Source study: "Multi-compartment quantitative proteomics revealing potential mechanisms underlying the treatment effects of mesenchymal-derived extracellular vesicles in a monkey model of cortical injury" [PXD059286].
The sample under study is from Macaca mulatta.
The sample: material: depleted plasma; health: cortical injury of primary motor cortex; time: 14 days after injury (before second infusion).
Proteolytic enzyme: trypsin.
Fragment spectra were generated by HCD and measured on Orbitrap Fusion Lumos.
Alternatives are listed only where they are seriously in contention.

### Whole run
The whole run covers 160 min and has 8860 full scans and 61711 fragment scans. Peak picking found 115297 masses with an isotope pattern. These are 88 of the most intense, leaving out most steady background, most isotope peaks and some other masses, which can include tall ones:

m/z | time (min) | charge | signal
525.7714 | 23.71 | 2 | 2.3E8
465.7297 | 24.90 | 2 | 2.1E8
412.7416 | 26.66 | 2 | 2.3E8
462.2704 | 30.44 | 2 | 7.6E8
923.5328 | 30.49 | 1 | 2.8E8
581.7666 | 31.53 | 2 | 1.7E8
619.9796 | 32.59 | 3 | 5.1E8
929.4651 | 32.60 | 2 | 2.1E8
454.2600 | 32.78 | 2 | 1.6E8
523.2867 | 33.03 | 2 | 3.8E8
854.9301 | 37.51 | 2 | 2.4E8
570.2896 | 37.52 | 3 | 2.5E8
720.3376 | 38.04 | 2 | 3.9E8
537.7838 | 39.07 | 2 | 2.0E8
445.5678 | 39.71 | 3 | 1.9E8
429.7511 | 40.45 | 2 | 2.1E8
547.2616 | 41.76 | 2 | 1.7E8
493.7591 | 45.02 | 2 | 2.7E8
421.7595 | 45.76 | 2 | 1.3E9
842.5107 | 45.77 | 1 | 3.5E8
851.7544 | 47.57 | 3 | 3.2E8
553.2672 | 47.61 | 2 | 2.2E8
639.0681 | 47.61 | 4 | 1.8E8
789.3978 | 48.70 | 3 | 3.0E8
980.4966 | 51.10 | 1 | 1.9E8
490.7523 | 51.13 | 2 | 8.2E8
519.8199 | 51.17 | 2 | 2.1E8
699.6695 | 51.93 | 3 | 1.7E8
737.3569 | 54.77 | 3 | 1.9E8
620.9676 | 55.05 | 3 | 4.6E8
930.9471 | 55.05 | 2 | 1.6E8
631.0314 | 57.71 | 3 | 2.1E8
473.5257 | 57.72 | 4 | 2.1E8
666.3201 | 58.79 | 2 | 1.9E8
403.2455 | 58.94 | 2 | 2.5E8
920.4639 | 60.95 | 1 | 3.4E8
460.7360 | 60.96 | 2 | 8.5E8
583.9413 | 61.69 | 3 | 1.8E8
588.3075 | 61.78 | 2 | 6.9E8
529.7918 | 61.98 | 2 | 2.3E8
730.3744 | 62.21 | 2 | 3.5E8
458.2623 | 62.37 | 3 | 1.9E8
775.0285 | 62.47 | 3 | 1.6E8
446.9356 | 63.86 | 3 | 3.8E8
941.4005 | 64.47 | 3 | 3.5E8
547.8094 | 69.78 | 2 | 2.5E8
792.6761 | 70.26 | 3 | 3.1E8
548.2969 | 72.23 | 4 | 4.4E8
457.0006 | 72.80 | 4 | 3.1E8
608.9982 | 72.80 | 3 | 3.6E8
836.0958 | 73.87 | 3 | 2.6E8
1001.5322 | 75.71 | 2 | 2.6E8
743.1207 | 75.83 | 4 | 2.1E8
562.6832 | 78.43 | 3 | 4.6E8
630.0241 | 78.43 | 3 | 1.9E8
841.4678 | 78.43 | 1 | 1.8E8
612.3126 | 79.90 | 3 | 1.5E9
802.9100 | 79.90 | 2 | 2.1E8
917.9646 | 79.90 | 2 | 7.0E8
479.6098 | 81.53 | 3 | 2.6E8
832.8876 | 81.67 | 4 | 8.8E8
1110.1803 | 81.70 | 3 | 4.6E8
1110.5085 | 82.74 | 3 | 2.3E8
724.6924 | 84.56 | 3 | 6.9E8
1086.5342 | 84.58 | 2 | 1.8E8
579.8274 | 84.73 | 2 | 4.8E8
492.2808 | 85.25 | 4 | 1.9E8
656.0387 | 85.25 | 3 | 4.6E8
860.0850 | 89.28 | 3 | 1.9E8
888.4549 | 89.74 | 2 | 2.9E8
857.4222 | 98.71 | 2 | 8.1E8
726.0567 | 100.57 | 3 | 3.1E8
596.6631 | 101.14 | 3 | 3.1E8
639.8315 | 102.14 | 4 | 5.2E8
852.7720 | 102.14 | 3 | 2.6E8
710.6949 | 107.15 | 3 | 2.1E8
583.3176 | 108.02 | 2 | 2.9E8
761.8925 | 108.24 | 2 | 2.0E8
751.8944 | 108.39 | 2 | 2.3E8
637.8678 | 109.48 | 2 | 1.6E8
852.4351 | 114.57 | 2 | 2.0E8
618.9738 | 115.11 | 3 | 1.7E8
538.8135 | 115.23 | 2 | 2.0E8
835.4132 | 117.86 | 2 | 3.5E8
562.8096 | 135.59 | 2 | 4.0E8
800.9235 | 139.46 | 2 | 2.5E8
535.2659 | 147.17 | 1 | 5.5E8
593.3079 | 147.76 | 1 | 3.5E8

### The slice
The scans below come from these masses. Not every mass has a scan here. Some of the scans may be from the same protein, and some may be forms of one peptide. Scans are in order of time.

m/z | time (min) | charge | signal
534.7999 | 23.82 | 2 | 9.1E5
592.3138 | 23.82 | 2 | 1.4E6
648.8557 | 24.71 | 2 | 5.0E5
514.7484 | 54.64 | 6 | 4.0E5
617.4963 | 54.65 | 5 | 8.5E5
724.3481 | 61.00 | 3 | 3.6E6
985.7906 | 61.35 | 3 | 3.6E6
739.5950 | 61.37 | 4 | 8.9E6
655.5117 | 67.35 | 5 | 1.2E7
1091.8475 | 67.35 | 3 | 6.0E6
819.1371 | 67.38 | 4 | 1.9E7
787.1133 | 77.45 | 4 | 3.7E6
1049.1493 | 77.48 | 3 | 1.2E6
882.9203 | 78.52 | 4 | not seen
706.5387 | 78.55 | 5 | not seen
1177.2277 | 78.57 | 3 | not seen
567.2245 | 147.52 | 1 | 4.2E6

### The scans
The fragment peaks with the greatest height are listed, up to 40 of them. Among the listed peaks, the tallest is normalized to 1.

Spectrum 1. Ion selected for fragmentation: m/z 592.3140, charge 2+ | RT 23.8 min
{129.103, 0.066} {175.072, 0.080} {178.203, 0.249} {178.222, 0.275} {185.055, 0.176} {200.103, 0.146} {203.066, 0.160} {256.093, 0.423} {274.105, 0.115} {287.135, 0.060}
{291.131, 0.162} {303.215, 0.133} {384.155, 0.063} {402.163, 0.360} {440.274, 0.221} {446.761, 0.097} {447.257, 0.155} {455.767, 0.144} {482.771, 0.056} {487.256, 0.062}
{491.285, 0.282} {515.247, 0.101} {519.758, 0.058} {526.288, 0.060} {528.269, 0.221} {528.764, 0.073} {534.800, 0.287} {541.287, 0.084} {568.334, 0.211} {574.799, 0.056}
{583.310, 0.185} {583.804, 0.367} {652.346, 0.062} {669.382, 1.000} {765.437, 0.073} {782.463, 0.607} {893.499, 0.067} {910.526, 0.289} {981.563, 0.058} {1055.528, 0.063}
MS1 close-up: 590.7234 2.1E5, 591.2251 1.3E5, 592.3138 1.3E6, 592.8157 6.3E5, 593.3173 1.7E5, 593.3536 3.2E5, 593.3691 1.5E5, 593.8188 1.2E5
Plausible peptides:
1. DSAQITQHRK 99%
Explained peaks:
mz,ion
129.103,y1-H2O
175.072,a2
185.055,b2-H2O
200.103,int. AQ
203.066,b2
256.093,b3-H2O
274.105,b3
287.135,int. SAQ
303.215,y2
384.155,b4-H2O
402.163,b4
440.274,y3
446.761,y7-H2O 2+
447.257,y7-NH3 2+
455.767,y7 2+
482.771,y8-NH3 2+
487.256,a5
491.285,y8 2+
515.247,b5
526.288,y9-NH3 2+
534.800,y9 2+
568.334,y4
583.310,prec-H2O 2+
583.804,prec-NH3 2+
669.382,y5
765.437,y6-NH3
782.463,y6
893.499,y7-NH3
910.526,y7
981.563,y8

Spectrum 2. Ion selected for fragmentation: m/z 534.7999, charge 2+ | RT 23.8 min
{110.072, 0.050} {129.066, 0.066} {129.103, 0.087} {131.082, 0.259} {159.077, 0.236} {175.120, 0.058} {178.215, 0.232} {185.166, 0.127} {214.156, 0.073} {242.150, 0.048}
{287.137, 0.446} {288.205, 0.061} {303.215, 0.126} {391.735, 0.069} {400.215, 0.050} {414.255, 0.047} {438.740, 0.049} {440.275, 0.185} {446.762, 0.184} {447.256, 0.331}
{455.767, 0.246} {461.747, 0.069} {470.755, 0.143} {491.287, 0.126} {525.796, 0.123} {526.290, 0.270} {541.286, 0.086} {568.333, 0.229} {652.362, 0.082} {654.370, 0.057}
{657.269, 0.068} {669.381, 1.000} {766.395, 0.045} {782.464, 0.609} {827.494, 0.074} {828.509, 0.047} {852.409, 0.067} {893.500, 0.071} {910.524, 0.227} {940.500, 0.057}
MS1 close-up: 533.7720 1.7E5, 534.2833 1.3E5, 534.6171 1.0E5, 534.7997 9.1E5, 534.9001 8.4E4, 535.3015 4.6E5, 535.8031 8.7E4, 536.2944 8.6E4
Against scan 1, the neutral mass is about 115.03 Da lighter. The two peak together, so the shorter may have broken off the longer in the ion source. Shared peaks include that scan's y2, y3, y4, y5, y6, y7, y7 2+ and y8 2+. Shifted by that mass: scan 1's b3 to 159.077 (b2 here), b4 to 287.137 (b3 here), b5 to 400.215 (b4 here).
Plausible peptides:
1. SAQITQHRK 99%
Explained peaks:
mz,ion
110.072,immonium H
129.103,y1-H2O
131.082,a2
159.077,b2
214.156,int. QI-CO
242.150,int. QI
287.137,b3
303.215,y2
391.735,y6 2+
400.215,b4
440.275,y3
446.762,y7-H2O 2+
447.256,y7-NH3 2+
455.767,y7 2+
461.747,b8 2+
491.287,y8 2+
525.796,prec-H2O 2+
526.290,prec-NH3 2+
568.333,y4
652.362,y5-NH3
669.381,y5
766.395,b7
782.464,y6
893.500,y7-NH3
910.524,y7

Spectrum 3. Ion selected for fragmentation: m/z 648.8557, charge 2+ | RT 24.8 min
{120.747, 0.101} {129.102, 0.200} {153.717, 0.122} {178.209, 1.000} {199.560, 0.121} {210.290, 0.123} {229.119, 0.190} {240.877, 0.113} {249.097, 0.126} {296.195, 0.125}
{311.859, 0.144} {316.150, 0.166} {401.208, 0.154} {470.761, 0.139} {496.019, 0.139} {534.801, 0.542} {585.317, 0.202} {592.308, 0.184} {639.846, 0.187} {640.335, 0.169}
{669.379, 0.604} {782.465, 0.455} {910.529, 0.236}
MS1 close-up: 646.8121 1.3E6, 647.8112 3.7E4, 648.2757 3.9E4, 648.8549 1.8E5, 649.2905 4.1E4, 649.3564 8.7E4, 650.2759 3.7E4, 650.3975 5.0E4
Compared with scan 1, the neutral mass is about 113.08 Da heavier. Recurring here: scan 1's y5, y6, y7 and y9 2+. Shifted by that mass: that scan's b2 to 316.150 (b3 here).
Plausible peptides:
1. LDSAQITQHRK 99%
Explained peaks:
mz,ion
129.102,y1-H2O
229.119,b2
316.150,b3
534.801,y9 2+
592.308,y10 2+
639.846,prec-H2O 2+
669.379,y5
782.465,y6
910.529,y7

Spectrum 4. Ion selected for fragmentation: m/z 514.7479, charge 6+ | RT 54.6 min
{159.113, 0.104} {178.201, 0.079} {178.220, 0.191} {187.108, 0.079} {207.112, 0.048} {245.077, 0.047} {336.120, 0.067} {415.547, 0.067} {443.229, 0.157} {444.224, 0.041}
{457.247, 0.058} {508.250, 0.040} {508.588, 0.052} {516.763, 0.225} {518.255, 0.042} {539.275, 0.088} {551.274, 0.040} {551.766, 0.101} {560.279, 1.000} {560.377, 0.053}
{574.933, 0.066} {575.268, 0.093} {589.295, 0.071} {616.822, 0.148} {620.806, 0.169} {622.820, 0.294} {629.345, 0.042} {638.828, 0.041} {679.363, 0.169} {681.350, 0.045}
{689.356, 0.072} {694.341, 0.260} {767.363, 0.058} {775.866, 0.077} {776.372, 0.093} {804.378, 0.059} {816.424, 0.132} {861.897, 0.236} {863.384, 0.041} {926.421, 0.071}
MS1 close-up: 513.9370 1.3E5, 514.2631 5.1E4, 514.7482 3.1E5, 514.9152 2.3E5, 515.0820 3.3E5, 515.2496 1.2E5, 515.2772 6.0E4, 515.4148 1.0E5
Plausible peptides:
1. KNRPANHC(cam)VYFYGDEISFSC(cam)HGIRR 90%
Explained peaks:
mz,ion
245.077,int. DE
336.120,int. YGD
443.229,y7 2+
508.250,y8-NH3 2+
516.763,y8 2+
539.275,b9 2+
551.274,y9-H2O 2+
551.766,y9-NH3 2+
560.279,y9 2+
574.933,b14 3+
575.268,b14 3+ 13C
616.822,y10 2+
620.806,b10 2+
681.350,y11 2+
694.341,b11 2+
767.363,y13 2+
775.866,b12 2+
776.372,b12 2+ 13C
804.378,b13 2+
861.897,b14 2+
863.384,y21 3+
926.421,b15 2+

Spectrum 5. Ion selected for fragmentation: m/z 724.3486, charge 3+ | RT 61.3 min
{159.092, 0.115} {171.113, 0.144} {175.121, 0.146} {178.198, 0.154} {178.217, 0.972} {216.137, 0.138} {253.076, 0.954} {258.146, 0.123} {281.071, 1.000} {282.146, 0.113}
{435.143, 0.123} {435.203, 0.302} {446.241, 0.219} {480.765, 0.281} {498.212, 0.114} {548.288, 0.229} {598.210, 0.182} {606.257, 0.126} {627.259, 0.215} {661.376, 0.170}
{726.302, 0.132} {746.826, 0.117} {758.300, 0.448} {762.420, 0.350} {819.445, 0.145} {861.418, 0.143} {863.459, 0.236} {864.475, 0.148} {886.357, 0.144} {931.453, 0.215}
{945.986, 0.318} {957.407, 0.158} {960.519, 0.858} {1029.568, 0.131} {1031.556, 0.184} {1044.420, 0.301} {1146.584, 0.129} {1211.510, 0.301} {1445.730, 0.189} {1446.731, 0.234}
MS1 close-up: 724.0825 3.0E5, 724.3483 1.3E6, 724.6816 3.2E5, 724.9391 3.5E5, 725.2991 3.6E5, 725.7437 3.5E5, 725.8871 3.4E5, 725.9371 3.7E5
Plausible peptides:
1. C(pyrocam)HPGYKPTTDAPTTLIC(cam)QK 75%
Explained peaks:
mz,ion
253.076,a2
258.146,y2-NH3
281.071,b2
435.143,b4
435.203,y3
446.241,int. PGYK
480.765,y8 2+
548.288,y4
598.210,b5
606.257,b11 2+
661.376,y5
726.302,b6
746.826,b14-H2O 2+
762.420,y6
863.459,y7
945.986,y17 2+
960.519,y8
1031.556,y9
1146.584,y10
1211.510,b11
1445.730,y13
1446.731,y13 13C

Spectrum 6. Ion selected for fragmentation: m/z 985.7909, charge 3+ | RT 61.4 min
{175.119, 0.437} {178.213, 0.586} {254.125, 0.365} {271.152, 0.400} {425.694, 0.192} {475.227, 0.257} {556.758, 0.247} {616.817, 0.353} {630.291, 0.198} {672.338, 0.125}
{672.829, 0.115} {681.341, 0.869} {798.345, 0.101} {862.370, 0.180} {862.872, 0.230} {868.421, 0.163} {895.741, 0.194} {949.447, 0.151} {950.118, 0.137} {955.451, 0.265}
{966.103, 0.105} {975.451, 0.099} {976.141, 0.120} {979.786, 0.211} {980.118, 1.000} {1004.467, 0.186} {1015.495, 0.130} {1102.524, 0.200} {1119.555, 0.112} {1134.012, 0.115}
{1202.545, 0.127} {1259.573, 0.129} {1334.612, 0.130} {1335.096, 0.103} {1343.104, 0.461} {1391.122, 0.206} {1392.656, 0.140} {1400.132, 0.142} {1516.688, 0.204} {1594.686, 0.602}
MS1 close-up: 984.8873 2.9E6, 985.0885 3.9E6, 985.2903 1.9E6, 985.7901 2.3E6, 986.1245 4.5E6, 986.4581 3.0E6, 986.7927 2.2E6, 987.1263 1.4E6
Relative to scan 4, the neutral mass is about 128.09 Da lighter. The peaks in common include that scan's y10 2+ and y11 2+. Moved by the same mass, divided by the ion's charge: that scan's b9 2+ to 475.227 (b8 2+ here), b10 2+ to 556.758 (b9 2+ here), b11 2+ to 630.291 (b10 2+ here), b15 2+ to 862.370 (b14 2+ here).
Plausible peptides:
1. NRPANHC(cam)VYFYGDEISFSC(cam)HGIRR 90%
Explained peaks:
mz,ion
175.119,y1
254.125,b2-NH3
271.152,b2
425.694,b7 2+
475.227,b8 2+
556.758,b9 2+
616.817,y10 2+
630.291,b10 2+
672.338,b6-H2O
672.829,y11-NH3 2+
681.341,y11 2+
862.370,b14 2+
862.872,b14 2+ 13C
868.421,y7-NH3
895.741,y22 3+
949.447,b8
979.786,prec-H2O 3+
980.118,prec-NH3 3+
1015.495,y8-NH3
1102.524,y9-NH3
1119.555,y9
1259.573,b10
1334.612,y22-NH3 2+
1343.104,y22 2+
1391.122,b23 2+
1516.688,y13-NH3
1594.686,b13

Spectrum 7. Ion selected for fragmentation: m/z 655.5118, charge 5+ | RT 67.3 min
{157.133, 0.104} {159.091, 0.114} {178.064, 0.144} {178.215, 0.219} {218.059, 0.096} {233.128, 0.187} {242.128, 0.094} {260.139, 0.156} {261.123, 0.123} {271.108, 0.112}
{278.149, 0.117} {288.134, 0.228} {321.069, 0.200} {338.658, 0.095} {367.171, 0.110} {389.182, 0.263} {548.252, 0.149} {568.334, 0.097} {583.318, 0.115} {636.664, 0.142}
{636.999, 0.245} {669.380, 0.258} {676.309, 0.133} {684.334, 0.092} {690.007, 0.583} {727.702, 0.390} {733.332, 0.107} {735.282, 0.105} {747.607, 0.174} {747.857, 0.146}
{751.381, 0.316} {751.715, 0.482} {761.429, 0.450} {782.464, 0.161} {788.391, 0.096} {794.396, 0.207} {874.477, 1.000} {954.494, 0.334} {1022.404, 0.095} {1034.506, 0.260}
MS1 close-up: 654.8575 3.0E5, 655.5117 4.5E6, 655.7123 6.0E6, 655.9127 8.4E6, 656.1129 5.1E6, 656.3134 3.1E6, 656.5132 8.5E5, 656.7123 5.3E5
Relative to scan 1, this peptide measures about 2089.91 Da heavier. Shared peaks include that scan's y4, y5 and y6.
Plausible peptides:
1. WTPYQGC(cam)EALC(cam)C(cam)PEPKLDSAQITQHRK 99%
Explained peaks:
mz,ion
159.091,immonium W
218.059,int. GC(cam)
233.128,int. PY-CO
260.139,a2
261.123,int. PY
288.134,b2
321.069,int. C(cam)C(cam)
367.171,int. TQH
389.182,int. PYQ
548.252,b4
568.334,y4
583.318,y15 3+
636.664,y16 3+
636.999,y16 3+ 13C
669.380,y5
676.309,b5
690.007,y17 3+
727.702,y18 3+
733.332,b6
735.282,int. PYQGC(cam)E
751.381,y19 3+
751.715,y19 3+ 13C
761.429,y13 2+
782.464,y6
794.396,y20 3+
874.477,y15 2+
954.494,y16 2+
1022.404,b8
1034.506,y17 2+

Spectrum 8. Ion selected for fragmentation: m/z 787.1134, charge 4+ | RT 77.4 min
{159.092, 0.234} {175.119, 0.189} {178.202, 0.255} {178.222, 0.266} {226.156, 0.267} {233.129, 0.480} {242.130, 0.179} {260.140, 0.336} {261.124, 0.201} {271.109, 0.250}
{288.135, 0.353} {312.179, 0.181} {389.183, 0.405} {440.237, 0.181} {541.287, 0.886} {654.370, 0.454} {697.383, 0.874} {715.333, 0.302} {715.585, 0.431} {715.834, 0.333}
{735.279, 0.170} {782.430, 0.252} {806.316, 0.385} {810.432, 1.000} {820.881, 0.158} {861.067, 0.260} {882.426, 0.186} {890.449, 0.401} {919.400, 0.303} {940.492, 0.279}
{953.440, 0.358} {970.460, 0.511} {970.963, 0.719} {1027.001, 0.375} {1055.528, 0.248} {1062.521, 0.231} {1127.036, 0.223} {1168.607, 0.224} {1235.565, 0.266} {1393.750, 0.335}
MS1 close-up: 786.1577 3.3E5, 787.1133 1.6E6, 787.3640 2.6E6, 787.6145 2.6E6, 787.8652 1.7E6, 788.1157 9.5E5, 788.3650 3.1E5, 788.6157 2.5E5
Compared with scan 7, this peptide measures about 128.10 Da lighter. Shared peaks include that scan's b2. Moved by the same mass, divided by the ion's charge: scan 7's y4 to 440.237 (y3 here), y5 to 541.287 (y4 here), y6 to 654.370 (y5 here), y13 2+ to 697.383 (y12 2+ here), y15 2+ to 810.432 (y14 2+ here).
Plausible peptides:
1. WTPYQGC(cam)EALC(cam)C(cam)PEPKLDSAQITQHR 99%
Explained peaks:
mz,ion
159.092,immonium W
175.119,y1
226.156,int. PK
233.129,int. PY-CO
260.140,a2
261.124,int. PY
288.135,b2
312.179,y2
389.183,int. PYQ
440.237,y3
541.287,y4
654.370,y5
697.383,y12 2+
715.333,y24 4+
715.585,y24 4+ 13C
715.834,y24 4+ 13C2
735.279,int. PYQGC(cam)E
782.430,y6
810.432,y14 2+
890.449,y15 2+
940.492,y8
953.440,y24 3+
970.460,y16 2+
970.963,y16 2+ 13C
1027.001,y17 2+
1055.528,y9
1062.521,y18 2+
1127.036,y19 2+
1168.607,y10
1235.565,y21 2+
1393.750,y12

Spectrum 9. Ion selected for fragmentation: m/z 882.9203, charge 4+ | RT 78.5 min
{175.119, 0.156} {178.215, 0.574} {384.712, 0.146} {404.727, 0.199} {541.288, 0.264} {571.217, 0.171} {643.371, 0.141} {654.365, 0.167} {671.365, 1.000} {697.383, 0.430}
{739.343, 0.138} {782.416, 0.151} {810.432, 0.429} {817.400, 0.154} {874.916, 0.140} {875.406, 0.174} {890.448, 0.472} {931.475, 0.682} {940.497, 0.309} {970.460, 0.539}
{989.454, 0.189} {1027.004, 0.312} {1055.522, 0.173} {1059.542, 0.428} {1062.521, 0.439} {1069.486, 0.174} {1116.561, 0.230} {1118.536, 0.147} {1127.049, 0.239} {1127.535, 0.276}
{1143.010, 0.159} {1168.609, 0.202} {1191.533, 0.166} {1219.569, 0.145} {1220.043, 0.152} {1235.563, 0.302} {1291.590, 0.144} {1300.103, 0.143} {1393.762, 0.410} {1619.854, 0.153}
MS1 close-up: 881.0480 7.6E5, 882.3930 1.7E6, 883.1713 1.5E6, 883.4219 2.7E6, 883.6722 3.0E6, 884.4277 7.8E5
Compared with scan 8, this peptide measures about 383.23 Da heavier. The peaks in common include that scan's y12 2+, y14 2+, y15 2+, y16 2+, y17 2+, y18 2+, y19 2+ and y21 2+. Moved by the same mass: that scan's b2 to 671.365 (b5 here).
Plausible peptides:
1. NLRWTPYQGC(cam)EALC(cam)C(cam)PEPKLDSAQITQHR 99%
Explained peaks:
mz,ion
175.119,y1
384.712,b6 2+
541.288,y4
643.371,a5
654.365,y5
671.365,b5
697.383,y12 2+
810.432,y14 2+
875.406,b14 2+
890.448,y15 2+
931.475,b7
940.497,y8
970.460,y16 2+
1027.004,y17 2+
1055.522,y9
1059.542,b8
1062.521,y18 2+
1116.561,b9
1118.536,y19-NH3 2+
1127.049,y19 2+
1168.609,y10
1235.563,y21 2+
1393.762,y12
1619.854,y14

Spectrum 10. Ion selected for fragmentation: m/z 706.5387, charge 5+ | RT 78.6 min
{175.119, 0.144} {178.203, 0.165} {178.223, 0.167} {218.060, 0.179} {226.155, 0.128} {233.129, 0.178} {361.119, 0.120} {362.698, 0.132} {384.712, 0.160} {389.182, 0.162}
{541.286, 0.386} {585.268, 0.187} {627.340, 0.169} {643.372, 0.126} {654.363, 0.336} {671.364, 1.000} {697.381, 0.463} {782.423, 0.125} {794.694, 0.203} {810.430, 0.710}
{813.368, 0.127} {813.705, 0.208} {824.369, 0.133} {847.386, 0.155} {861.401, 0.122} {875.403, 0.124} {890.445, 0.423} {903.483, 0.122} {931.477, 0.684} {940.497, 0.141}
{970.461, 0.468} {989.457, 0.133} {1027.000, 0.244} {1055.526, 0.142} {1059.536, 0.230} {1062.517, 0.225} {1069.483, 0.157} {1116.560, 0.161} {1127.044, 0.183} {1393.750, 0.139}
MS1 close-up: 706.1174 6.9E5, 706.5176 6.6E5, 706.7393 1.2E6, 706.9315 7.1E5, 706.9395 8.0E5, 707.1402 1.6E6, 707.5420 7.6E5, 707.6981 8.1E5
The same neutral mass as scan 9, at another charge and at about the same time. Shared peaks include scan 9's y12, y12 2+, y14 2+, y15 2+, y16 2+, y17 2+, y18 2+ and y19 2+.
Plausible peptides:
1. NLRWTPYQGC(cam)EALC(cam)C(cam)PEPKLDSAQITQHR 99%
Explained peaks:
mz,ion
175.119,y1
218.060,int. GC(cam)
226.155,int. PK
361.119,int. C(cam)EA
384.712,b6 2+
389.182,int. PYQ
541.286,y4
643.372,a5
654.363,y5
671.364,b5
697.381,y12 2+
782.423,y6
810.430,y14 2+
875.403,b14 2+
890.445,y15 2+
903.483,a7
931.477,b7
940.497,y8
970.461,y16 2+
1027.000,y17 2+
1055.526,y9
1059.536,b8
1062.517,y18 2+
1116.560,b9
1127.044,y19 2+
1393.750,y12

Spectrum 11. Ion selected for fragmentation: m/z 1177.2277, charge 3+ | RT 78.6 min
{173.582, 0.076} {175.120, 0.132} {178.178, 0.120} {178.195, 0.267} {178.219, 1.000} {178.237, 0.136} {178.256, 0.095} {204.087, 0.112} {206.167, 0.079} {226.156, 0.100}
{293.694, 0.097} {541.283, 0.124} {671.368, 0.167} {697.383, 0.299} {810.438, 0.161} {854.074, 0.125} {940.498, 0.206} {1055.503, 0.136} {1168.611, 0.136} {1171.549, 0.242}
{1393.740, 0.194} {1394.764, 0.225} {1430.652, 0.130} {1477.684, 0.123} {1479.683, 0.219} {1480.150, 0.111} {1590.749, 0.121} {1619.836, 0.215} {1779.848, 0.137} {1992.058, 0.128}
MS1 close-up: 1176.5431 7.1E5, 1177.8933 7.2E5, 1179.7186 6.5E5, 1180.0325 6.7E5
Plausible peptides:
1. NLRWTPYQGC(cam)EALC(cam)C(cam)PEPKLDSAQITQHR at M+1 90%
Explained peaks:
mz,ion
175.120,y1
541.283,y4
671.368,b5
697.383,y12 2+
810.438,y14 2+
940.498,y8
1055.503,y9
1168.611,y10
1393.740,y12
1480.150,y25 2+
1619.836,y14
1779.848,y15

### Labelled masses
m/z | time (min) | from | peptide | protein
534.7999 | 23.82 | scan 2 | SAQITQHRK | C4b-binding protein alpha chain (G7MEQ0)
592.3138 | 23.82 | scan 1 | DSAQITQHRK | C4b-binding protein alpha chain (G7MEQ0)
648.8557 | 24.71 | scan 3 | LDSAQITQHRK | C4b-binding protein alpha chain (G7MEQ0)
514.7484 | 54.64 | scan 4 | KNRPANHC(cam)VYFYGDEISFSC(cam)HGIRR | C4b-binding protein alpha chain (G7MEQ0)
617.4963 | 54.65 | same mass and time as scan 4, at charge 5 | KNRPANHC(cam)VYFYGDEISFSC(cam)HGIRR | C4b-binding protein alpha chain (G7MEQ0)
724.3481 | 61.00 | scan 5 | C(pyrocam)HPGYKPTTDAPTTLIC(cam)QK (uncertain) | C4b-binding protein alpha chain (G7MEQ0), if the peptide is right
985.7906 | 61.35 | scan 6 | NRPANHC(cam)VYFYGDEISFSC(cam)HGIRR | C4b-binding protein alpha chain (G7MEQ0)
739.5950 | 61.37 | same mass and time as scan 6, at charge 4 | NRPANHC(cam)VYFYGDEISFSC(cam)HGIRR | C4b-binding protein alpha chain (G7MEQ0)
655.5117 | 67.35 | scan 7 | WTPYQGC(cam)EALC(cam)C(cam)PEPKLDSAQITQHRK | C4b-binding protein alpha chain (G7MEQ0)
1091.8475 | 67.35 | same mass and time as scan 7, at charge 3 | WTPYQGC(cam)EALC(cam)C(cam)PEPKLDSAQITQHRK | C4b-binding protein alpha chain (G7MEQ0)
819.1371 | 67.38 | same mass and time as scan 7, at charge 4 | WTPYQGC(cam)EALC(cam)C(cam)PEPKLDSAQITQHRK | C4b-binding protein alpha chain (G7MEQ0)
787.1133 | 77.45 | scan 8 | WTPYQGC(cam)EALC(cam)C(cam)PEPKLDSAQITQHR | C4b-binding protein alpha chain (G7MEQ0)
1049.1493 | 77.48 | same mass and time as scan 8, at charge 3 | WTPYQGC(cam)EALC(cam)C(cam)PEPKLDSAQITQHR | C4b-binding protein alpha chain (G7MEQ0)
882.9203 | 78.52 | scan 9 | NLRWTPYQGC(cam)EALC(cam)C(cam)PEPKLDSAQITQHR | C4b-binding protein alpha chain (G7MEQ0)
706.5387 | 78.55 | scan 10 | NLRWTPYQGC(cam)EALC(cam)C(cam)PEPKLDSAQITQHR | C4b-binding protein alpha chain (G7MEQ0)
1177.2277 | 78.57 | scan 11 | NLRWTPYQGC(cam)EALC(cam)C(cam)PEPKLDSAQITQHR at M+1 | C4b-binding protein alpha chain (G7MEQ0)
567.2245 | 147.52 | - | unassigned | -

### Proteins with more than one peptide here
- Scans 1, 2, 3, 4, 6, 7, 8, 9, 10 and 11: 8 peptides of C4b-binding protein alpha chain (EGK_01711, G7MEQ0). These scans cover residues 424-477 of its 670 residues. Scan 5 may belong here too.